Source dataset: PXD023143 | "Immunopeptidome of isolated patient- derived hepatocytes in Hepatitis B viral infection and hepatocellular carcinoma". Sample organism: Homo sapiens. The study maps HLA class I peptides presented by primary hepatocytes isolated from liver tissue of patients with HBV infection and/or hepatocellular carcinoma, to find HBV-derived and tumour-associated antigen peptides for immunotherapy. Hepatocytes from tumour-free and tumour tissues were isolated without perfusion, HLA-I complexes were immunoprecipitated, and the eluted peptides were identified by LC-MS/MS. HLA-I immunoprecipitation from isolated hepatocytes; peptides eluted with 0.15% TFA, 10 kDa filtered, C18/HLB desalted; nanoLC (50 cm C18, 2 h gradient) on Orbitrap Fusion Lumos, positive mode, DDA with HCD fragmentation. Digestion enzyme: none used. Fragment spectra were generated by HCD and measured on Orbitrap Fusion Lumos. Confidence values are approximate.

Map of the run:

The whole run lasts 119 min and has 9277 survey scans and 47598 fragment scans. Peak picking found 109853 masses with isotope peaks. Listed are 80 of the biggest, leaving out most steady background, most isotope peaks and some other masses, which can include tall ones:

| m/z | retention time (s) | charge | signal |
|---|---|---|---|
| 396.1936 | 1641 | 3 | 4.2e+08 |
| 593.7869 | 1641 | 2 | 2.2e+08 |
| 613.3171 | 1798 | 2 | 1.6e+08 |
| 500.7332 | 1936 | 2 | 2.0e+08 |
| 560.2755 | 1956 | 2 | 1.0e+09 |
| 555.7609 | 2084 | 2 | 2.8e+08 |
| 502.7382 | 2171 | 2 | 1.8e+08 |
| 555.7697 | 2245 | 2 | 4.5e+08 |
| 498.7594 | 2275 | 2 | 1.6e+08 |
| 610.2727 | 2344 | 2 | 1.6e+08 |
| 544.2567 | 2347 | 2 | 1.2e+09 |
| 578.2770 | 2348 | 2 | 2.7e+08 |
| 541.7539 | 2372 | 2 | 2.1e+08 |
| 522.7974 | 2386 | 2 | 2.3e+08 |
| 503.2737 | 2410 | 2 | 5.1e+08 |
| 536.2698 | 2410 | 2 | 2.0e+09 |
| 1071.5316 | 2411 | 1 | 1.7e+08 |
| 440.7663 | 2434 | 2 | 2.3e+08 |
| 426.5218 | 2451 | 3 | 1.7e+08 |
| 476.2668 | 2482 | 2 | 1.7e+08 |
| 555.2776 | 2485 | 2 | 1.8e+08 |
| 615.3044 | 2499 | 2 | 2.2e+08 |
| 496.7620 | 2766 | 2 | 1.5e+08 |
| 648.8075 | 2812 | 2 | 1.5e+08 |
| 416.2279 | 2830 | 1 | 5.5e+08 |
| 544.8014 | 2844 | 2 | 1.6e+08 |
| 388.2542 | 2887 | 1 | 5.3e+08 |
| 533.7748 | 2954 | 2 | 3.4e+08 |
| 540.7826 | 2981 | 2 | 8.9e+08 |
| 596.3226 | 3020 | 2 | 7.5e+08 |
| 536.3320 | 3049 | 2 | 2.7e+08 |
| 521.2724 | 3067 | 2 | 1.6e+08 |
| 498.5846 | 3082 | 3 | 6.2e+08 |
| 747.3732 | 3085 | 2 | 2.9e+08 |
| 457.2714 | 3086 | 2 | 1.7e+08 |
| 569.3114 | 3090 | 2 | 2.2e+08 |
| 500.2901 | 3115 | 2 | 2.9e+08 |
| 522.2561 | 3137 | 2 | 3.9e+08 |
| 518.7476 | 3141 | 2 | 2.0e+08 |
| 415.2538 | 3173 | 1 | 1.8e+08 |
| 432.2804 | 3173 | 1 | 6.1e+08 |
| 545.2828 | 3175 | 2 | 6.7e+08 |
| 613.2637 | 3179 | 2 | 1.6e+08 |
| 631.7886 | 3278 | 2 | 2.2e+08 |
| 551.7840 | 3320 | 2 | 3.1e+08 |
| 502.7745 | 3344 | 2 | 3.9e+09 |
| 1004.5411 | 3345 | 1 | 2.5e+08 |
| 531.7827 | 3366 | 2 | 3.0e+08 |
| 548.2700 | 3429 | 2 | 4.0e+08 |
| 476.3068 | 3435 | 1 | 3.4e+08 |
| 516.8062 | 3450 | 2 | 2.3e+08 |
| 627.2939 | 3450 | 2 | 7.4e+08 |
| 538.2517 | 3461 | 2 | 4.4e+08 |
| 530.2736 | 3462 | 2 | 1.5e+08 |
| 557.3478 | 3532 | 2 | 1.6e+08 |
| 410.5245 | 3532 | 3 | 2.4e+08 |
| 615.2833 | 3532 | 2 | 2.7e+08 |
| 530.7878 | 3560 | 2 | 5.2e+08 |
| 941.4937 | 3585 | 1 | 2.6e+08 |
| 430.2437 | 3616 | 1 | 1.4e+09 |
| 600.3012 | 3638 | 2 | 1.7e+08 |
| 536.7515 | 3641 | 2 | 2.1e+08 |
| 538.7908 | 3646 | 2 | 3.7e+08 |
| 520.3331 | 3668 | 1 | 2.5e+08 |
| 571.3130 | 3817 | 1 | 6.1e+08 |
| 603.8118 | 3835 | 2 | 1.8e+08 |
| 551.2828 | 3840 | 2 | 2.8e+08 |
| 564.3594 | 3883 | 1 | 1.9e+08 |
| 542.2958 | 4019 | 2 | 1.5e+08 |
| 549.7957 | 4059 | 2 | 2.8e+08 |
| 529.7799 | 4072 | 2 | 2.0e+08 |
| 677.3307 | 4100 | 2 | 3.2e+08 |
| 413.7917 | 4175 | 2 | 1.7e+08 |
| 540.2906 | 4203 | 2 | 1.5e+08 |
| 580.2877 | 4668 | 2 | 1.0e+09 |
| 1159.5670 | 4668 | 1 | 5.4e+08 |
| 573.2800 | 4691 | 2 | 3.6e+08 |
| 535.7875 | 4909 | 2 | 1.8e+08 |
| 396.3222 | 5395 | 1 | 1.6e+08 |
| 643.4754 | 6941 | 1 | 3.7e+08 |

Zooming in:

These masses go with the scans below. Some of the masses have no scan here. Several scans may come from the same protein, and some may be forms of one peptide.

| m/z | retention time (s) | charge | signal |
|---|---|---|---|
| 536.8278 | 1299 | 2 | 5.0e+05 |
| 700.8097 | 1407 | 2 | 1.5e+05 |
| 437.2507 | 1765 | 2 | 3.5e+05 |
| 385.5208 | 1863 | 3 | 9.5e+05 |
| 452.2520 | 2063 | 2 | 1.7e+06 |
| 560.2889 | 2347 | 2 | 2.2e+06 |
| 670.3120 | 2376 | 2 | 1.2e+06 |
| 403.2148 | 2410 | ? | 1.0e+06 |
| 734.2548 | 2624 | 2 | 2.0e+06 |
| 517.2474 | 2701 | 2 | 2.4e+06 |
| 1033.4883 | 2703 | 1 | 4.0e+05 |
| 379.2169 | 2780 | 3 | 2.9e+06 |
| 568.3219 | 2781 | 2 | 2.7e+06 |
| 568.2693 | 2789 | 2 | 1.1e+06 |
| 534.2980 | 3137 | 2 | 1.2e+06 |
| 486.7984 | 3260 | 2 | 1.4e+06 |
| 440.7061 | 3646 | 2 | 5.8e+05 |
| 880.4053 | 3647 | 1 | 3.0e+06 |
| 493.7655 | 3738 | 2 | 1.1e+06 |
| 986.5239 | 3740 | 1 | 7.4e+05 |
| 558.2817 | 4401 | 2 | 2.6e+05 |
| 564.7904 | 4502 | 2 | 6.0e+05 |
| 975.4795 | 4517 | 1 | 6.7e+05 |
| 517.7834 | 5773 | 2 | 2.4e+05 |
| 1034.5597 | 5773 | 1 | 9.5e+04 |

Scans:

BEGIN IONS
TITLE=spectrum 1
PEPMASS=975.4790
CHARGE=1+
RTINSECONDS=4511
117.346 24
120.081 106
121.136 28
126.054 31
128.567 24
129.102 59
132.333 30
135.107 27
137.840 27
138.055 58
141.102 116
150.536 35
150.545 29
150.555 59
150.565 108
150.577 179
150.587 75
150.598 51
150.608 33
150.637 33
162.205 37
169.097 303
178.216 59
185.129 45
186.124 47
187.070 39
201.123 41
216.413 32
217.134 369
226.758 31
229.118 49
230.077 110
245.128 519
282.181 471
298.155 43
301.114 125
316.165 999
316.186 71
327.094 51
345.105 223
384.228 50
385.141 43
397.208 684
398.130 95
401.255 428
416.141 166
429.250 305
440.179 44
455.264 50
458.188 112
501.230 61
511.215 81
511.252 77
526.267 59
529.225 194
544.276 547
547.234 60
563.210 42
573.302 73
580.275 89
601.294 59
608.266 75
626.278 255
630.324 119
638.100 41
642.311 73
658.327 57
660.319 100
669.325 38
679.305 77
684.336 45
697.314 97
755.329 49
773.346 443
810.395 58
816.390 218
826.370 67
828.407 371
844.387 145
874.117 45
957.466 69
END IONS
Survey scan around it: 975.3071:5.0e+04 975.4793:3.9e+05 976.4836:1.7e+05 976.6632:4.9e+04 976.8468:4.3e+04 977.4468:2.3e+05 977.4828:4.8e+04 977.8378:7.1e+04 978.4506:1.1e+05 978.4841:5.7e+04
Labelled peaks: [(547.23, "y6"), (660.32, "y7 +L"), (828.41, "y9 +PA"), (245.13, "b2 +FP"), (316.17, "b3 +A"), (429.25, "b4 +L"), (544.28, "b5 +D"), (601.29, "b6 +G"), (773.35, "b8 +GD"), (844.39, "b9 +A"), (185.13, "y2-H2O"), (529.23, "y6-H2O"), (642.31, "y7-H2O"), (810.40, "y9-H2O"), (526.27, "b5-H2O"), (755.33, "b8-H2O"), (826.37, "b9-H2O"), (217.13, "a2"), (401.26, "a4"), (573.30, "a6"), (816.39, "a9"), (957.47, "precursor-H2O"), (141.10, "PA-CO internal"), (169.10, "PA internal"), (187.07, "DA internal"), (201.12, "LD-CO internal"), (229.12, "LD internal"), (230.08, "DGG internal"), (282.18, "PAL internal"), (301.11, "GGDA internal"), (345.11, "DGGD internal"), (397.21, "PALD internal"), (511.25, "PALDGG internal"), (120.08, "Imm-F")]
Call: FPALDGGDAL - high

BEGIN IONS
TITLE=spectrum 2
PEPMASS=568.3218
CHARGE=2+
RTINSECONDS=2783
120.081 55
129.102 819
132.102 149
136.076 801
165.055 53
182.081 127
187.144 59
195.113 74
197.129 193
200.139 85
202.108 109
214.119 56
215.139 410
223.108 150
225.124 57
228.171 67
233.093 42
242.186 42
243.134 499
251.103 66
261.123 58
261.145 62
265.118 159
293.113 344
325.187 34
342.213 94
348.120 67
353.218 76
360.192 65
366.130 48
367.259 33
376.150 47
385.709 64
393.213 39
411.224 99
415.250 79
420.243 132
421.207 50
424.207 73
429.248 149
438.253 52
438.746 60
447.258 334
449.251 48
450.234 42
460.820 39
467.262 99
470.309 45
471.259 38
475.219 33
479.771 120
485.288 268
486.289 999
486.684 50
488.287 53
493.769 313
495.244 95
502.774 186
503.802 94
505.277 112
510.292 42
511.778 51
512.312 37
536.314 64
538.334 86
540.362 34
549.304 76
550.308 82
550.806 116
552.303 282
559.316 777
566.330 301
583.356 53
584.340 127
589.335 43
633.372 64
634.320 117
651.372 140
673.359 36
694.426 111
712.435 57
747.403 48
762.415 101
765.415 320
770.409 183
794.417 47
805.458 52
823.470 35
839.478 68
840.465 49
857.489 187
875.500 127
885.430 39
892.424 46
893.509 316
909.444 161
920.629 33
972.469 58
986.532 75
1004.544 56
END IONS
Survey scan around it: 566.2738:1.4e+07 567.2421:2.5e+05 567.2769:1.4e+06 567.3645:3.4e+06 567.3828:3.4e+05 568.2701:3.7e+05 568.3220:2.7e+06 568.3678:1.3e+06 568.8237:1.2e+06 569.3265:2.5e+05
Labelled peaks: [(132.10, "y1 +L"), (261.15, "y2 +E"), (424.21, "y3 +Y"), (552.30, "y4 +K"), (651.37, "y5 +V"), (765.42, "y6 +N"), (893.51, "y7 +K"), (447.26, "y7++"), (503.80, "y8++ +L"), (243.13, "b2 +EL"), (584.34, "b5 +KNV"), (712.44, "b6 +K"), (875.50, "b7 +Y"), (438.25, "b7++"), (1004.54, "b8 +E"), (502.77, "b8++"), (747.40, "y6-H2O"), (438.75, "y7-NH3++"), (225.12, "b2-H2O"), (353.22, "b3-H2O"), (467.26, "b4-H2O"), (566.33, "b5-H2O"), (694.43, "b6-H2O"), (857.49, "b7-H2O"), (429.25, "b7-H2O++"), (986.53, "b8-H2O"), (493.77, "b8-H2O++"), (215.14, "a2"), (559.32, "precursor-H2O++"), (214.12, "NV internal"), (228.17, "VK internal"), (242.19, "LK internal"), (265.12, "YE-CO internal"), (293.11, "YE internal"), (342.21, "KNV internal"), (421.21, "KYE internal"), (470.31, "KNVK internal"), (505.28, "NVKY internal"), (136.08, "Imm-Y")]
Call: ELKNVKYEL - high

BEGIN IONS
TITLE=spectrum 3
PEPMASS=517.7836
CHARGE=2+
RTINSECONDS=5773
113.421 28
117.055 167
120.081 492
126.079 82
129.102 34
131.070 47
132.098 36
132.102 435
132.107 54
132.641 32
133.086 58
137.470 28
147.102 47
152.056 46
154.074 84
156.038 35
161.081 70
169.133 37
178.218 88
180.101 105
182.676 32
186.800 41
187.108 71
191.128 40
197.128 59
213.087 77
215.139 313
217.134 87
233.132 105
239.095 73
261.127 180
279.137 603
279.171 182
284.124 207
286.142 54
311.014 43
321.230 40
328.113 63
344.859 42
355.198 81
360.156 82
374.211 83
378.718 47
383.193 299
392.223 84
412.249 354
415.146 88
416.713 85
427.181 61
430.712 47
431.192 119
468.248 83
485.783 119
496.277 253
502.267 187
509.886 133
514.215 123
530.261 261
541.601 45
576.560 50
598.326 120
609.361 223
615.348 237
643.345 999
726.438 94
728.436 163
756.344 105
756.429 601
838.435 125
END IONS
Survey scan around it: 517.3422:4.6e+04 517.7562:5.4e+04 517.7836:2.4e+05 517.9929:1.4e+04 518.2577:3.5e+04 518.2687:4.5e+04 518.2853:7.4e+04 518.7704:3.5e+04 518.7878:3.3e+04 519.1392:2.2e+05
Labelled peaks: [(132.10, "y1 +L"), (279.14, "y2 +M[Oxidation]"), (392.22, "y3 +I"), (360.16, "b3 +FPD"), (431.19, "b4 +A"), (530.26, "b5 +V"), (643.35, "b6 +L"), (756.43, "b7 +I"), (215.14, "y2-CH4SO"), (261.13, "y2-H2O"), (374.21, "y3-H2O"), (726.44, "y7-CH4SO"), (217.13, "a2"), (502.27, "a5"), (615.35, "a6"), (728.44, "a7"), (485.78, "precursor-CH4SO++"), (284.12, "PDA internal"), (286.14, "DAV internal"), (383.19, "PDAV internal"), (496.28, "PDAVL internal"), (609.36, "PDAVLI internal"), (120.08, "Imm-F")]
Call: FPDAVLIM[Oxidation]L - high

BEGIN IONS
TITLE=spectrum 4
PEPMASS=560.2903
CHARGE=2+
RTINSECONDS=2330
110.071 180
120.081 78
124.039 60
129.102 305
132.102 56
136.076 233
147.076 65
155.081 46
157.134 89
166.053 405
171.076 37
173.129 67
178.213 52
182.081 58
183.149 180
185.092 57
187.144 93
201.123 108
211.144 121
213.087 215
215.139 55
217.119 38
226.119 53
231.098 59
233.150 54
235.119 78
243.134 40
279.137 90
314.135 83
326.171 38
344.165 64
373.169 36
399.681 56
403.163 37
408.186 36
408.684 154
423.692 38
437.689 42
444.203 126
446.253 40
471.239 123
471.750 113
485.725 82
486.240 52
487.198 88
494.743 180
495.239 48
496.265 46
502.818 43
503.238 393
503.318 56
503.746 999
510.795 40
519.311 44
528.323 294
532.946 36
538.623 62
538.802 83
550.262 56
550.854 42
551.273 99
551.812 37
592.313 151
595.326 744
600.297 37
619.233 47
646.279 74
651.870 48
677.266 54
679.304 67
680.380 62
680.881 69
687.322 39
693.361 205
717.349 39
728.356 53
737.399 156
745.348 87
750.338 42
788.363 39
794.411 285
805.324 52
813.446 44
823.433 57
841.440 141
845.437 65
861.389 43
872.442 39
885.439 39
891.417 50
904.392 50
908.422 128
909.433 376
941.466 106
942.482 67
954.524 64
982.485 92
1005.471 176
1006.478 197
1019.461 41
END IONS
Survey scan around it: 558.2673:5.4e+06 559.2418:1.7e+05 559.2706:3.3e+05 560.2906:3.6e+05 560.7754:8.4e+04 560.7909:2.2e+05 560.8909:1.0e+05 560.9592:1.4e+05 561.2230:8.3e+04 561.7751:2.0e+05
Labelled peaks: [(166.05, "y1 +M[Oxidation]"), (279.14, "y2 +L"), (592.31, "y6"), (693.36, "y7 +T"), (794.41, "y8 +T"), (909.43, "y9 +D"), (1006.48, "y10 +P"), (503.75, "y10++"), (211.14, "b2 +LP"), (326.17, "b3 +D"), (841.44, "b9"), (954.52, "b10 +L"), (215.14, "y2-CH4SO"), (845.44, "y9-CH4SO"), (891.42, "y9-H2O"), (942.48, "y10-CH4SO"), (471.75, "y10-CH4SO++"), (494.74, "y10-H2O++"), (495.24, "y10-NH3++"), (823.43, "b9-H2O"), (183.15, "a2"), (813.45, "a9"), (314.14, "PDT internal"), (600.30, "PDTTGK internal")]
Call: LPDTTGKGALM[Oxidation] - high

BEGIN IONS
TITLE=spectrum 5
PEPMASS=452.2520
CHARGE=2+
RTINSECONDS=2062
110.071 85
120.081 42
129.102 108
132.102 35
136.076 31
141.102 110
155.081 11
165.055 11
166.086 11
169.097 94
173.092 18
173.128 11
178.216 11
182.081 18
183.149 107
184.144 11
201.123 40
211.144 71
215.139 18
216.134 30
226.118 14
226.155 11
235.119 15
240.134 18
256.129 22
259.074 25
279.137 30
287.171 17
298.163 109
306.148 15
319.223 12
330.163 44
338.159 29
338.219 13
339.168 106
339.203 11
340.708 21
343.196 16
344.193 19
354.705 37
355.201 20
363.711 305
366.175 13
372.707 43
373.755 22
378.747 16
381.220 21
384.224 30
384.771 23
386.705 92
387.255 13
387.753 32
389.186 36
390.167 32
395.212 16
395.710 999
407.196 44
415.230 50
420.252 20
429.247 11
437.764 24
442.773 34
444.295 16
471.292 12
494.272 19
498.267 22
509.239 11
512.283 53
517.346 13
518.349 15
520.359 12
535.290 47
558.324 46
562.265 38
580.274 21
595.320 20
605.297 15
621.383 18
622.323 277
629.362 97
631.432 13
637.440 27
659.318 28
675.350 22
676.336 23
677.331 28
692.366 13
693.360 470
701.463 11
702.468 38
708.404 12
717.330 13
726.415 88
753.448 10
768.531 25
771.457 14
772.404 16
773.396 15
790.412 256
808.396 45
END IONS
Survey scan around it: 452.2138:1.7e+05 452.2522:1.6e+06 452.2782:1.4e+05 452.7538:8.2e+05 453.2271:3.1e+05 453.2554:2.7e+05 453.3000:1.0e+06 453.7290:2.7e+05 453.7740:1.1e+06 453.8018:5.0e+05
Labelled peaks: [(132.10, "y1 +L"), (279.14, "y2 +M[Oxidation]"), (407.20, "y3 +Q"), (535.29, "y4 +K"), (622.32, "y5 +S"), (693.36, "y6 +A"), (790.41, "y7 +P"), (395.71, "y7++"), (211.14, "b2 +LP"), (772.40, "b7"), (386.71, "b7++"), (215.14, "y2-CH4SO"), (343.20, "y3-CH4SO"), (389.19, "y3-H2O"), (390.17, "y3-NH3"), (471.29, "y4-CH4SO"), (558.32, "y5-CH4SO"), (605.30, "y5-NH3"), (629.36, "y6-CH4SO"), (675.35, "y6-H2O"), (676.34, "y6-NH3"), (726.42, "y7-CH4SO"), (363.71, "y7-CH4SO++"), (708.40, "b7-CH4SO"), (183.15, "a2"), (420.25, "precursor-CH4SO++"), (141.10, "PA-CO internal"), (169.10, "PA internal"), (216.13, "SK internal"), (256.13, "PAS internal"), (287.17, "ASK internal"), (344.19, "SKQ internal"), (384.22, "PASK internal"), (415.23, "ASKQ internal"), (512.28, "PASKQ internal"), (659.32, "PASKQM[Oxidation] internal")]
Call: LPASKQM[Oxidation]L - high

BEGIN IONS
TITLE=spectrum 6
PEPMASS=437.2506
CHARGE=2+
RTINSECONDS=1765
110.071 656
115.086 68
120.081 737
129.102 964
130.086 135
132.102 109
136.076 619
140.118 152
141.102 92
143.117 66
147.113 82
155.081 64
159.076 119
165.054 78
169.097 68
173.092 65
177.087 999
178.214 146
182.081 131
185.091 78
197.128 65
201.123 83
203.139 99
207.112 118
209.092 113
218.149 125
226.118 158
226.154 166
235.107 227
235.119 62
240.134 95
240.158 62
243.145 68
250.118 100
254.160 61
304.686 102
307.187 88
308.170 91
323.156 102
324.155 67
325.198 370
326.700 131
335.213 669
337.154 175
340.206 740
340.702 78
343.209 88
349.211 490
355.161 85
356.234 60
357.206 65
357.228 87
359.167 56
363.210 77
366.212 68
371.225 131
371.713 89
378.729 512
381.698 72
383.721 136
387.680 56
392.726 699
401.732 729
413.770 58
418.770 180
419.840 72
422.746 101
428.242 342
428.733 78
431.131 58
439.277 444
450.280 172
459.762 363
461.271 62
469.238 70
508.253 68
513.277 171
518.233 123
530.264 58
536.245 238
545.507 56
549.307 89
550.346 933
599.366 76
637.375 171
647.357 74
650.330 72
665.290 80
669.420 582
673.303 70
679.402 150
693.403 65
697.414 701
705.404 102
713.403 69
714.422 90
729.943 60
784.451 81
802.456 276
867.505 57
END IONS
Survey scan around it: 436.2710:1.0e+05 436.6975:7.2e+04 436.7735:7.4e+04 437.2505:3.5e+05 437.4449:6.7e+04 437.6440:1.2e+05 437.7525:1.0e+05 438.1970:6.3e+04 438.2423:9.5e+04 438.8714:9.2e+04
Labelled peaks: [(177.09, "y2 +SA"), (324.16, "y3 +F"), (549.31, "y5 +PK"), (705.40, "y6 +R"), (802.46, "y7 +P"), (401.73, "y7++"), (169.10, "b2 +AP"), (325.20, "b3 +R"), (550.35, "b5 +PK"), (697.41, "b6 +F"), (349.21, "b6++"), (784.45, "b7 +S"), (392.73, "b7++"), (159.08, "y2-H2O"), (307.19, "b3-H2O"), (308.17, "b3-NH3"), (679.40, "b6-H2O"), (340.21, "b6-H2O++"), (383.72, "b7-H2O++"), (141.10, "a2"), (669.42, "a6"), (428.24, "precursor-H2O++"), (428.73, "precursor-NH3++"), (207.11, "FS-CO internal"), (226.15, "PK internal"), (235.11, "FS internal"), (254.16, "PR internal"), (120.08, "Imm-F")]
Call: APRPKFSA - high

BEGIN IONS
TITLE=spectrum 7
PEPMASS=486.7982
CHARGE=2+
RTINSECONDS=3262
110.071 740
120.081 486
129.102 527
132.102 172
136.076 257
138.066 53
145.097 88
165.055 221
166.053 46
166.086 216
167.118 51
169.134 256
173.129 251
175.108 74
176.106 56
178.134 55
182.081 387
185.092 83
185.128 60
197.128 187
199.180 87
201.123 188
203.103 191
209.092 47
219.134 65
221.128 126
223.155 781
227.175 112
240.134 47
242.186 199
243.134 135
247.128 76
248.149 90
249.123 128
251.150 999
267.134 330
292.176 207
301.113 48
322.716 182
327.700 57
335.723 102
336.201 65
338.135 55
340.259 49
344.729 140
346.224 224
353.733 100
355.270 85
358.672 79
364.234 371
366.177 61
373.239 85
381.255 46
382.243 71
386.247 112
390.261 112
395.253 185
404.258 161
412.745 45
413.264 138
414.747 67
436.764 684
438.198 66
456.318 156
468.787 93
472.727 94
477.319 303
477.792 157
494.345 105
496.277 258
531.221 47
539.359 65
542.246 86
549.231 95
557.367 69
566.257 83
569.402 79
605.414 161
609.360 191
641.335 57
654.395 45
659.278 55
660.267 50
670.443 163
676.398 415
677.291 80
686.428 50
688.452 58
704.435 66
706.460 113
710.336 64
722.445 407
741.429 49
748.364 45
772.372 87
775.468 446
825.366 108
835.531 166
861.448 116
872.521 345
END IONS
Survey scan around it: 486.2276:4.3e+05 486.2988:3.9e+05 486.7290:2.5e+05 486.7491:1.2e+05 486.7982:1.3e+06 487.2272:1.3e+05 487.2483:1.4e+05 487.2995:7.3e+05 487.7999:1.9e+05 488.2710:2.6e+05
Labelled peaks: [(166.09, "y1 +F"), (267.13, "y2 +T"), (496.28, "y4 +KT"), (609.36, "y5 +L"), (722.45, "y6 +I"), (835.53, "y7 +L"), (251.15, "b2 +HL"), (364.23, "b3 +I"), (477.32, "b4 +L"), (605.41, "b5 +K"), (706.46, "b6 +T"), (353.73, "b6++"), (404.26, "b7++ +T"), (249.12, "y2-H2O"), (704.44, "y6-H2O"), (346.22, "b3-H2O"), (688.45, "b6-H2O"), (344.73, "b6-H2O++"), (395.25, "b7-H2O++"), (223.16, "a2"), (477.79, "precursor-H2O++"), (175.11, "TT-CO internal"), (185.09, "TT-H2O internal"), (199.18, "LI-CO internal"), (203.10, "TT internal"), (227.18, "LI internal"), (242.19, "LK internal"), (340.26, "LIL internal"), (355.27, "ILK internal"), (456.32, "ILKT internal"), (110.07, "Imm-H"), (120.08, "Imm-F")]
Call: HLILKTTF - high

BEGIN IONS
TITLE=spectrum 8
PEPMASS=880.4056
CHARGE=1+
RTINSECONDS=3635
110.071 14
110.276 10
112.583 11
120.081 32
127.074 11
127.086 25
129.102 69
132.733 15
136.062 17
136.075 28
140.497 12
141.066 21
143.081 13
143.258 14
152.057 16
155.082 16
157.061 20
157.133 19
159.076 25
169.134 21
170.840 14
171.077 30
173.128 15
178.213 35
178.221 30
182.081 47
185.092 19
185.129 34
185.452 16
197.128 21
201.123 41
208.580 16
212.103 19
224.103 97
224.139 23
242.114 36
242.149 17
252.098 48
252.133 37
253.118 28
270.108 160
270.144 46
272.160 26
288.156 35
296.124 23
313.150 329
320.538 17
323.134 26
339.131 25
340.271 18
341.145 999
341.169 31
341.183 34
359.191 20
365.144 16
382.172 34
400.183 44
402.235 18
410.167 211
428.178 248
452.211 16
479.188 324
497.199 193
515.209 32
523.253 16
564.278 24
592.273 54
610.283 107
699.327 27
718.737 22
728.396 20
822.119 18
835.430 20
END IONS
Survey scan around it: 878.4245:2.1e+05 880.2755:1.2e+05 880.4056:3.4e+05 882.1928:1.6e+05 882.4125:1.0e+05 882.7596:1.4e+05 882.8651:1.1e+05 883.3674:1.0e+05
Labelled peaks: [(182.08, "y1 +Y"), (253.12, "y2 +A"), (270.11, "b3 +[Gln->pyro-Glu]-QSA"), (341.15, "b4 +A"), (428.18, "b5 +S"), (515.21, "b6 +S"), (699.33, "b8 +LA"), (323.13, "b4-H2O"), (410.17, "b5-H2O"), (497.20, "b6-H2O"), (610.28, "b7-H2O"), (171.08, "a2"), (242.11, "a3"), (313.15, "a4"), (400.18, "a5"), (141.07, "SA-H2O internal"), (143.08, "AA internal"), (157.13, "LA-CO internal"), (159.08, "SA internal"), (173.13, "SL-CO internal"), (185.13, "LA internal"), (201.12, "SL internal"), (270.14, "SSL-H2O internal"), (272.16, "SLA internal"), (288.16, "SSL internal"), (359.19, "ASSL internal"), (136.08, "Imm-Y")]
Call: [Gln->pyro-Glu]-QSAASSLAY - high

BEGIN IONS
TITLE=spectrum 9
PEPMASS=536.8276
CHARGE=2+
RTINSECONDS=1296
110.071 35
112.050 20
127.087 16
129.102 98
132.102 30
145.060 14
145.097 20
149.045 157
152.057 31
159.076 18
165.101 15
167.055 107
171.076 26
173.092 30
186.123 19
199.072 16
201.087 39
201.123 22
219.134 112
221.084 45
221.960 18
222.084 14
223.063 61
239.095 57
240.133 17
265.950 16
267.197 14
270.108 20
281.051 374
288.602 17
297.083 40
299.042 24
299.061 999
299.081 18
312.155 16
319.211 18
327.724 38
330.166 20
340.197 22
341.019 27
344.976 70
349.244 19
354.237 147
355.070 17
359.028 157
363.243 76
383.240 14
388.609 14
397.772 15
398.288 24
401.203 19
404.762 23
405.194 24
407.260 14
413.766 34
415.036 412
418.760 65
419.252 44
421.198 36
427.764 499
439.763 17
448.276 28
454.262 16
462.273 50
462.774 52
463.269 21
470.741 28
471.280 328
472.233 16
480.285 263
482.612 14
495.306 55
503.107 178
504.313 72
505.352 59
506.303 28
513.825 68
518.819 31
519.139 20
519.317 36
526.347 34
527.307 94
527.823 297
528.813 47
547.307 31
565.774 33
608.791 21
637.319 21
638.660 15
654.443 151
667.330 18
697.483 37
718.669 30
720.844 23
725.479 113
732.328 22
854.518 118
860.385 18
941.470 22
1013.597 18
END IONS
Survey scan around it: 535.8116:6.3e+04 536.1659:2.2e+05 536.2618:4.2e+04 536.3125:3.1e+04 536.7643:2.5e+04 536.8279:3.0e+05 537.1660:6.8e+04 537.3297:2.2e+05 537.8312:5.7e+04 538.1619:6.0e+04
Labelled peaks: [(132.10, "y1 +L"), (219.13, "y2 +S"), (547.31, "y5 +KAE"), (398.29, "b3 +RLK"), (526.35, "b4 +Q"), (654.44, "b5 +K"), (327.72, "b5++"), (725.48, "b6 +A"), (363.24, "b6++"), (854.52, "b7 +E"), (427.76, "b7++"), (471.28, "b8++ +S"), (201.12, "y2-H2O"), (330.17, "y3-H2O"), (401.20, "y4-H2O"), (319.21, "b5-NH3++"), (354.24, "b6-H2O++"), (418.76, "b7-H2O++"), (419.25, "b7-NH3++"), (462.27, "b8-H2O++"), (697.48, "a6"), (527.82, "precursor-H2O++"), (462.77, "b8-H2O++ isotope")]
Call: RLKQKAESL - high

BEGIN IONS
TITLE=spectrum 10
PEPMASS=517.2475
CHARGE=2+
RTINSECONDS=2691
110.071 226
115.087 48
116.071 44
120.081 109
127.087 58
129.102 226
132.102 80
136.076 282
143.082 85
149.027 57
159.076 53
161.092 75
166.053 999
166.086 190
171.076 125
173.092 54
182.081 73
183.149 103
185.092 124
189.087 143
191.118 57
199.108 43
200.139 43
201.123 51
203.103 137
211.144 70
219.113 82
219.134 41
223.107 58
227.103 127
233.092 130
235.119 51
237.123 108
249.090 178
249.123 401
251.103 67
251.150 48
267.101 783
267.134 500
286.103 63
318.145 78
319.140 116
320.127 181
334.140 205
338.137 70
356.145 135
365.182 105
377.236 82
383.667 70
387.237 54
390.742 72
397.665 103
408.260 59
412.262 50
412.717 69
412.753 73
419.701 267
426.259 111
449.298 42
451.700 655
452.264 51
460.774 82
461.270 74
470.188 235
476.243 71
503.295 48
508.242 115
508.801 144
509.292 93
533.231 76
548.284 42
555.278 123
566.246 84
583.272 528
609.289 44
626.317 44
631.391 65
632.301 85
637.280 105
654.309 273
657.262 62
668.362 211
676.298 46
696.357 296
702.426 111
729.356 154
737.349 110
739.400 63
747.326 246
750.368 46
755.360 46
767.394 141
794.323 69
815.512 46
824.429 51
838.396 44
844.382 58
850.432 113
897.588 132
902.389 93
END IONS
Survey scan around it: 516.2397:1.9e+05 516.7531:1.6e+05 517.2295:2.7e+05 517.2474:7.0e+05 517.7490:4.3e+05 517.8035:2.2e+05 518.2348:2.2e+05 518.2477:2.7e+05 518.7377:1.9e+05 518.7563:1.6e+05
Labelled peaks: [(166.05, "y1 +M[Oxidation]"), (267.10, "y2 +T"), (338.14, "y3 +A"), (211.14, "b2 +IP"), (583.27, "b5 +EEN"), (696.36, "b6 +I"), (767.39, "b7 +A"), (203.10, "y2-CH4SO"), (249.09, "y2-H2O"), (320.13, "y3-H2O"), (676.30, "y6-H2O"), (902.39, "y8-H2O"), (566.25, "b5-NH3"), (750.37, "b7-NH3"), (850.43, "b8-H2O"), (183.15, "a2"), (555.28, "a5"), (668.36, "a6"), (739.40, "a7"), (508.24, "precursor-H2O++"), (356.15, "PEE internal"), (470.19, "PEEN internal"), (654.31, "PEENIA internal")]
Call: IPEENIATM[Oxidation] - high

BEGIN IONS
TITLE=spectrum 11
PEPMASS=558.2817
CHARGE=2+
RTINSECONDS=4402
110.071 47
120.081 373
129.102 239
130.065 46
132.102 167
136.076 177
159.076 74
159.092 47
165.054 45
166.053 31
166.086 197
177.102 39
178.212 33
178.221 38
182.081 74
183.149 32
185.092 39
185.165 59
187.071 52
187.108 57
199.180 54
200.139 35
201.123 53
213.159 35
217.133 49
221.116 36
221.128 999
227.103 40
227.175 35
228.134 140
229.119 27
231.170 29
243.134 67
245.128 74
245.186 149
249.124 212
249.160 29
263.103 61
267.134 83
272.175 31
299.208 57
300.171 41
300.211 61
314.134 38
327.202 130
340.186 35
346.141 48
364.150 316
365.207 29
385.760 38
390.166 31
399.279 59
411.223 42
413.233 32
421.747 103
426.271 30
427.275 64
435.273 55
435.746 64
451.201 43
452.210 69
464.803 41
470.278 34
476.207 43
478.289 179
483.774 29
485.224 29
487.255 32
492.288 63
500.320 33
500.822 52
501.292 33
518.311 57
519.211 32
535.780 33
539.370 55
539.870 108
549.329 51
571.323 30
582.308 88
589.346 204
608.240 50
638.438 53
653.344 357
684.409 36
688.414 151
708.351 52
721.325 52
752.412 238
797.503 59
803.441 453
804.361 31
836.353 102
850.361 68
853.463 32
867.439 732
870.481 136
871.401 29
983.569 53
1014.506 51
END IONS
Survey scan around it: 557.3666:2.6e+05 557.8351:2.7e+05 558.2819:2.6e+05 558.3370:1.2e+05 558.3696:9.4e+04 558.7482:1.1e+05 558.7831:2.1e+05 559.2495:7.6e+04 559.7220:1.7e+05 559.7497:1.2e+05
Labelled peaks: [(132.10, "y1 +L"), (435.27, "y3 +RF"), (582.31, "y4 +M[Oxidation]"), (653.34, "y5 +A"), (752.41, "y6 +V"), (867.44, "y7 +D"), (1014.51, "y8 +F"), (249.12, "b2 +TF"), (364.15, "b3 +D"), (518.31, "y4-CH4SO"), (589.35, "y5-CH4SO"), (688.41, "y6-CH4SO"), (803.44, "y7-CH4SO"), (346.14, "b3-H2O"), (221.13, "a2"), (120.08, "Imm-F")]
Call: TFDVAM[Oxidation]RFL - high

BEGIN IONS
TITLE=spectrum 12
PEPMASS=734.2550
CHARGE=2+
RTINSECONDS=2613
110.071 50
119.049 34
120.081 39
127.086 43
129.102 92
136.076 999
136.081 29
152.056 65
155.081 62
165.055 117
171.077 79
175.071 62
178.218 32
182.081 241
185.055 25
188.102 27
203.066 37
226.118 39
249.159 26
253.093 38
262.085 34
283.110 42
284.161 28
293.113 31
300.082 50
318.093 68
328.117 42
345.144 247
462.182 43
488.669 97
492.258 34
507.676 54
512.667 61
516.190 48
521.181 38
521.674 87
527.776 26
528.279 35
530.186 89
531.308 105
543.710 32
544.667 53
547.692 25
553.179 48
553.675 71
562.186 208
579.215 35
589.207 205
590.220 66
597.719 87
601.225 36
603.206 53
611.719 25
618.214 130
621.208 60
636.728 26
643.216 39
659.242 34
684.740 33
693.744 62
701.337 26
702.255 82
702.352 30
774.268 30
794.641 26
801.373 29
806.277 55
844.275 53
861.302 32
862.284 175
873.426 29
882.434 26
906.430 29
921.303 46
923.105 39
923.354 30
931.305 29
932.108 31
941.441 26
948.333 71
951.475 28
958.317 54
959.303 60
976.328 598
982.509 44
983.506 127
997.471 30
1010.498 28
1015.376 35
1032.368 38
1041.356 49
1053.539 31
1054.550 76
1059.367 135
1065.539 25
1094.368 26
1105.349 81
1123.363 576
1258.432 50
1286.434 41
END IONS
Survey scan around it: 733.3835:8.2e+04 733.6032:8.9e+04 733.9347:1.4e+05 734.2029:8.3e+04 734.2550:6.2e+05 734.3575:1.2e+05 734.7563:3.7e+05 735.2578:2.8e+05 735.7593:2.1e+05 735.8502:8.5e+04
Labelled peaks: [(182.08, "y1 +Y"), (345.14, "y2 +Y"), (203.07, "b2 +DS"), (318.09, "b3 +D"), (618.21, "b5 +YH"), (862.28, "b7 +DE"), (976.33, "b8 +N"), (488.67, "b8++"), (1123.36, "b9 +M[Oxidation]"), (562.19, "b9++"), (1286.43, "b10 +Y"), (923.35, "y7-CH4SO"), (185.06, "b2-H2O"), (300.08, "b3-H2O"), (844.28, "b7-H2O"), (958.32, "b8-H2O"), (959.30, "b8-NH3"), (1059.37, "b9-CH4SO"), (1105.35, "b9-H2O"), (553.18, "b9-H2O++"), (553.68, "b9-NH3++"), (175.07, "a2"), (590.22, "a5"), (948.33, "a8"), (1258.43, "a10"), (702.26, "precursor-CH4SO++"), (253.09, "HD internal"), (262.09, "NM[Oxidation] internal"), (110.07, "Imm-H"), (136.08, "Imm-Y")]
Call: DSDYHDENM[Oxidation]YY - high

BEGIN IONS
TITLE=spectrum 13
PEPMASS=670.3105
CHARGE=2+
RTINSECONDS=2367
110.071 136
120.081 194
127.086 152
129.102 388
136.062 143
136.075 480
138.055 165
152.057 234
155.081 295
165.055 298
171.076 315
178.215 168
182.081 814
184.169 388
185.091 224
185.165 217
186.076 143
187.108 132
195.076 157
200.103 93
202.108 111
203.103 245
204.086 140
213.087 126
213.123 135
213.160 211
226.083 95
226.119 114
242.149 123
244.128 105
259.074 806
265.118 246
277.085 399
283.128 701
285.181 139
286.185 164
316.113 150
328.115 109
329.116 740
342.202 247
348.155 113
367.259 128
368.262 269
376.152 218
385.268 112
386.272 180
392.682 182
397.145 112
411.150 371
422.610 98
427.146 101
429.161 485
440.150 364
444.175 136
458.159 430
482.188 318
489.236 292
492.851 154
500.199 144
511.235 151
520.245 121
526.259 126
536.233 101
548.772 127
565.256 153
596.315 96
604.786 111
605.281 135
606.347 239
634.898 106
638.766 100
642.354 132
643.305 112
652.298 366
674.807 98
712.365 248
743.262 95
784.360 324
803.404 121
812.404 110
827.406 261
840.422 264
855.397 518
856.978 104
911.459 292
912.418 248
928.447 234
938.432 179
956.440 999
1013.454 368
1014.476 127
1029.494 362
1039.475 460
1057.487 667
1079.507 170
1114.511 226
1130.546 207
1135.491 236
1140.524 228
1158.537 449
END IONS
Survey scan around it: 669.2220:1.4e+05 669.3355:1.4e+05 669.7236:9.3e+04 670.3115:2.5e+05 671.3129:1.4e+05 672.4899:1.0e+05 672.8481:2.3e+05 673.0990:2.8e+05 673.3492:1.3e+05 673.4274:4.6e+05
Labelled peaks: [(182.08, "y1 +Y"), (283.13, "y2 +T"), (712.37, "y6"), (840.42, "y7 +Q"), (911.46, "y8 +A"), (213.09, "b2 +[Gln->pyro-Glu]-QT"), (328.12, "b3 +D"), (429.16, "b4 +T"), (500.20, "b5 +A"), (784.36, "b7 +QR"), (392.68, "b7++"), (855.40, "b8 +A"), (956.44, "b9 +T"), (1057.49, "b10 +T"), (1158.54, "b11 +T"), (265.12, "y2-H2O"), (195.08, "b2-H2O"), (411.15, "b4-H2O"), (482.19, "b5-H2O"), (938.43, "b9-H2O"), (1039.48, "b10-H2O"), (520.25, "b10-H2O++"), (1140.52, "b11-H2O"), (185.09, "a2"), (827.41, "a8"), (928.45, "a9"), (1029.49, "a10"), (1130.55, "a11"), (136.08, "Imm-Y")]
Call: [Gln->pyro-Glu]-QTDTAQRATTTY - high

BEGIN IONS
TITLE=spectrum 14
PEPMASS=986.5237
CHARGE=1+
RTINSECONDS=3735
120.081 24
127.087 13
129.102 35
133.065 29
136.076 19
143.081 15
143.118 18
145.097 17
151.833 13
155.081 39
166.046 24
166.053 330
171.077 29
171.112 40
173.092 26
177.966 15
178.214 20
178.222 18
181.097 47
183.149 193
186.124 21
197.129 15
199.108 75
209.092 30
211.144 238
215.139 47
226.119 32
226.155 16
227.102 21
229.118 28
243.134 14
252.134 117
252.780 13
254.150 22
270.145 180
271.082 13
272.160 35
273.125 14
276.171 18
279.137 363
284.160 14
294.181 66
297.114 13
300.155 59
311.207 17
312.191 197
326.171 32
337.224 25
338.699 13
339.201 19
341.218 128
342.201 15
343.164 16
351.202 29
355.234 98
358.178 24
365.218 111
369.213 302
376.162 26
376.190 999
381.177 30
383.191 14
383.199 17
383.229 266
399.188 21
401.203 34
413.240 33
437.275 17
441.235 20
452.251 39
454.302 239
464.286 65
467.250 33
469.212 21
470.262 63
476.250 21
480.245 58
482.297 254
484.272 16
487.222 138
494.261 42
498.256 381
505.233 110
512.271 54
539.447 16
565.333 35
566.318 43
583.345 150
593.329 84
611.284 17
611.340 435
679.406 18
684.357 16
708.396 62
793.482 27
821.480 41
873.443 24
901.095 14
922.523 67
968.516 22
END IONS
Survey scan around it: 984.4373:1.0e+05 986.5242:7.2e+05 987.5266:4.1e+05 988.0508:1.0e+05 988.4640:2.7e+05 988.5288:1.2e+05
Labelled peaks: [(166.05, "y1 +M[Oxidation]"), (279.14, "y2 +L"), (376.19, "y3 +P"), (505.23, "y4 +E"), (873.44, "y8"), (211.14, "b2 +LP"), (312.19, "b3 +T"), (383.23, "b4 +A"), (482.30, "b5 +V"), (611.34, "b6 +E"), (708.40, "b7 +P"), (821.48, "b8 +L"), (215.14, "y2-CH4SO"), (358.18, "y3-H2O"), (441.24, "y4-CH4SO"), (487.22, "y4-H2O"), (365.22, "b4-H2O"), (464.29, "b5-H2O"), (593.33, "b6-H2O"), (183.15, "a2"), (355.23, "a4"), (454.30, "a5"), (583.35, "a6"), (793.48, "a8"), (922.52, "precursor-CH4SO"), (968.52, "precursor-H2O"), (143.12, "AV-CO internal"), (145.10, "TA-CO internal"), (155.08, "TA-H2O internal"), (171.11, "AV internal"), (173.09, "TA internal"), (181.10, "PT-H2O internal"), (199.11, "PT internal"), (209.09, "EP-H2O internal"), (227.10, "EP internal"), (229.12, "VE internal"), (252.13, "PTA-H2O internal"), (254.15, "TAV-H2O internal"), (270.15, "PTA internal"), (272.16, "TAV internal"), (300.16, "AVE internal"), (326.17, "VEP internal"), (369.21, "PTAV internal"), (401.20, "TAVE internal"), (498.26, "PTAVE internal")]
Call: LPTAVEPLM[Oxidation] - high

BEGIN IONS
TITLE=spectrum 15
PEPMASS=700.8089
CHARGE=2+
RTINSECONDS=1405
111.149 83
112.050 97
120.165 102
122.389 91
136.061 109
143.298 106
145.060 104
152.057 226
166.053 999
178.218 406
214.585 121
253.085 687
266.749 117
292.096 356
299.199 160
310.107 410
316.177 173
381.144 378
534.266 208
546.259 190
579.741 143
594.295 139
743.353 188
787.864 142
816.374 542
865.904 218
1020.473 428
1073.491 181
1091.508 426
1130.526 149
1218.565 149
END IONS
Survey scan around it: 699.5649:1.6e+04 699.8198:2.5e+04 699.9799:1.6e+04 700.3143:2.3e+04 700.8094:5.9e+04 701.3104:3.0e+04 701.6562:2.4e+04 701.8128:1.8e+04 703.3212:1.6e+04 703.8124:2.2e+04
Labelled peaks: [(166.05, "y1 +M[Oxidation]"), (253.09, "y2 +S"), (310.11, "y3 +G"), (381.14, "y4 +A"), (534.27, "b5"), (1020.47, "b10"), (1091.51, "b11 +A"), (546.26, "b11++"), (292.10, "y3-H2O"), (316.18, "b3-H2O"), (1073.49, "b11-H2O"), (1130.53, "b12-H2O"), (145.06, "GS internal")]
Call: HPVAEPSSSQAGSM[Oxidation] - fairly high

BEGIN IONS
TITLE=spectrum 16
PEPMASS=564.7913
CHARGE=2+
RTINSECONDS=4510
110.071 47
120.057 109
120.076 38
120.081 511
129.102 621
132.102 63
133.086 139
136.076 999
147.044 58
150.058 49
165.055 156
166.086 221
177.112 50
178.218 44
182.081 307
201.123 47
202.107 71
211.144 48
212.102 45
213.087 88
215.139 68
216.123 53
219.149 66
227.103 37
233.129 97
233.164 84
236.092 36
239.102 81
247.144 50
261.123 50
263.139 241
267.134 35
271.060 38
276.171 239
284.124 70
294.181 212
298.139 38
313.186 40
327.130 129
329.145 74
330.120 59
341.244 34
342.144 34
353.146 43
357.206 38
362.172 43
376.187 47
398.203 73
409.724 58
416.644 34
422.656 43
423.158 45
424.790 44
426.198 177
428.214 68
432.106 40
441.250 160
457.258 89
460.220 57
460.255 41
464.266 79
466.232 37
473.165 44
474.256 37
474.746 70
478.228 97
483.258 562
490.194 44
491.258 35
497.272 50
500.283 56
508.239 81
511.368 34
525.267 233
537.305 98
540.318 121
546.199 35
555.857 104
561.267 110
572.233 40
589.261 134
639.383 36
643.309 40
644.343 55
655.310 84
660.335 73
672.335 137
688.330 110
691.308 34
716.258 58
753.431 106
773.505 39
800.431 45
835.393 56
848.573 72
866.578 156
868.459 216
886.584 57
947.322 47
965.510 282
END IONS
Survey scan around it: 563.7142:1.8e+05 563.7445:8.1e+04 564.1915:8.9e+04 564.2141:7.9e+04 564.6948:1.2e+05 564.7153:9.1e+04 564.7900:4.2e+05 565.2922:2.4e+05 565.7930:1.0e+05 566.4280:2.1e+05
Labelled peaks: [(166.09, "y1 +F"), (294.18, "y2 +K"), (441.25, "y3 +F"), (540.32, "y4 +V"), (639.38, "y5 +V"), (753.43, "y6 +N"), (868.46, "y7 +D"), (965.51, "y8 +P"), (483.26, "y8++"), (261.12, "b2 +YP"), (490.19, "b4 +DN"), (589.26, "b5 +V"), (688.33, "b6 +V"), (835.39, "b7 +F"), (276.17, "y2-H2O"), (474.26, "y8-H2O++"), (474.75, "y8-NH3++"), (473.17, "b4-NH3"), (572.23, "b5-NH3"), (233.13, "a2"), (561.27, "a5"), (660.34, "a6"), (313.19, "NVV internal"), (327.13, "PDN internal"), (329.15, "DNV internal"), (426.20, "PDNV internal"), (428.21, "DNVV internal"), (460.26, "NVVF internal"), (525.27, "PDNVV internal"), (672.34, "PDNVVF internal"), (120.08, "Imm-F"), (136.08, "Imm-Y")]
Call: YPDNVVFKF - high

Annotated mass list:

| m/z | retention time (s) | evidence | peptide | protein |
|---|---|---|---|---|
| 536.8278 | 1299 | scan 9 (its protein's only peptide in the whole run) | RLKQKAESL | DNAJC18 (rests on one peptide) |
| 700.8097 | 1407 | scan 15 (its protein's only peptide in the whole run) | HPVAEPSSSQAGSM[Oxidation] | CRY2 (rests on one peptide) |
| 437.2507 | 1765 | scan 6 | APRPKFSA | SYNPO2 |
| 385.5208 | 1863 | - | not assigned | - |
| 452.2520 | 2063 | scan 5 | LPASKQM[Oxidation]L | DDX20 |
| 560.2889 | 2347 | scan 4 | LPDTTGKGALM[Oxidation] | SYNPO2 |
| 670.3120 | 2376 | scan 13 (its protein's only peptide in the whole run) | [Gln->pyro-Glu]-QTDTAQRATTTY | MIS18BP1 (rests on one peptide) |
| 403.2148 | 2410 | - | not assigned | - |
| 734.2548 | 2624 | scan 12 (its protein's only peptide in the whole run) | DSDYHDENM[Oxidation]YY | CNOT2 (rests on one peptide) |
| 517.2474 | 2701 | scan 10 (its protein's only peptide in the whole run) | IPEENIATM[Oxidation] | BTBD9 (rests on one peptide) |
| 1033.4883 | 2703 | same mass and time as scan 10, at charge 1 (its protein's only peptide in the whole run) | IPEENIATM[Oxidation] | BTBD9 (rests on one peptide) |
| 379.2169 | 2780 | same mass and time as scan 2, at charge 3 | ELKNVKYEL | RAD50 |
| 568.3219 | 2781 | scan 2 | ELKNVKYEL | RAD50 |
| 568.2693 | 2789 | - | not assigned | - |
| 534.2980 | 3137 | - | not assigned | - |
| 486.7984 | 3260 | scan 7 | HLILKTTF | SEC31A |
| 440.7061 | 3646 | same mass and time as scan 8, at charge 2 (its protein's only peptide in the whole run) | [Gln->pyro-Glu]-QSAASSLAY | RBM14 (rests on one peptide) |
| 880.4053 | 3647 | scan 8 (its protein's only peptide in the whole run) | [Gln->pyro-Glu]-QSAASSLAY | RBM14 (rests on one peptide) |
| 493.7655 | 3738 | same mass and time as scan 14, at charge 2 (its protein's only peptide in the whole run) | LPTAVEPLM[Oxidation] | PHF3 (rests on one peptide) |
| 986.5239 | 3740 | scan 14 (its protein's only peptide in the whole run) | LPTAVEPLM[Oxidation] | PHF3 (rests on one peptide) |
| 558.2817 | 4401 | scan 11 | TFDVAM[Oxidation]RFL | PC |
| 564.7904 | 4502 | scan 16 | YPDNVVFKF | PC |
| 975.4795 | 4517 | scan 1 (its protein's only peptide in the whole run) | FPALDGGDAL | PPARGC1B (rests on one peptide) |
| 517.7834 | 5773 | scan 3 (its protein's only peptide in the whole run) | FPDAVLIM[Oxidation]L | EMC9 (rests on one peptide) |
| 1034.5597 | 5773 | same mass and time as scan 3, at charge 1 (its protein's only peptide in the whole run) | FPDAVLIM[Oxidation]L | EMC9 (rests on one peptide) |

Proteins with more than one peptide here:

- Scans 4 and 6: 2 peptides of Synaptopodin-2 (SYNPO2, Q9UMS6). These scans cover residues 484-494 and 1069-1076 of its 1093 residues.
- Scans 11 and 16: 2 peptides of Pyruvate carboxylase, mitochondrial (PC, P11498). These scans cover residues 611-619 and 654-662 of its 1178 residues.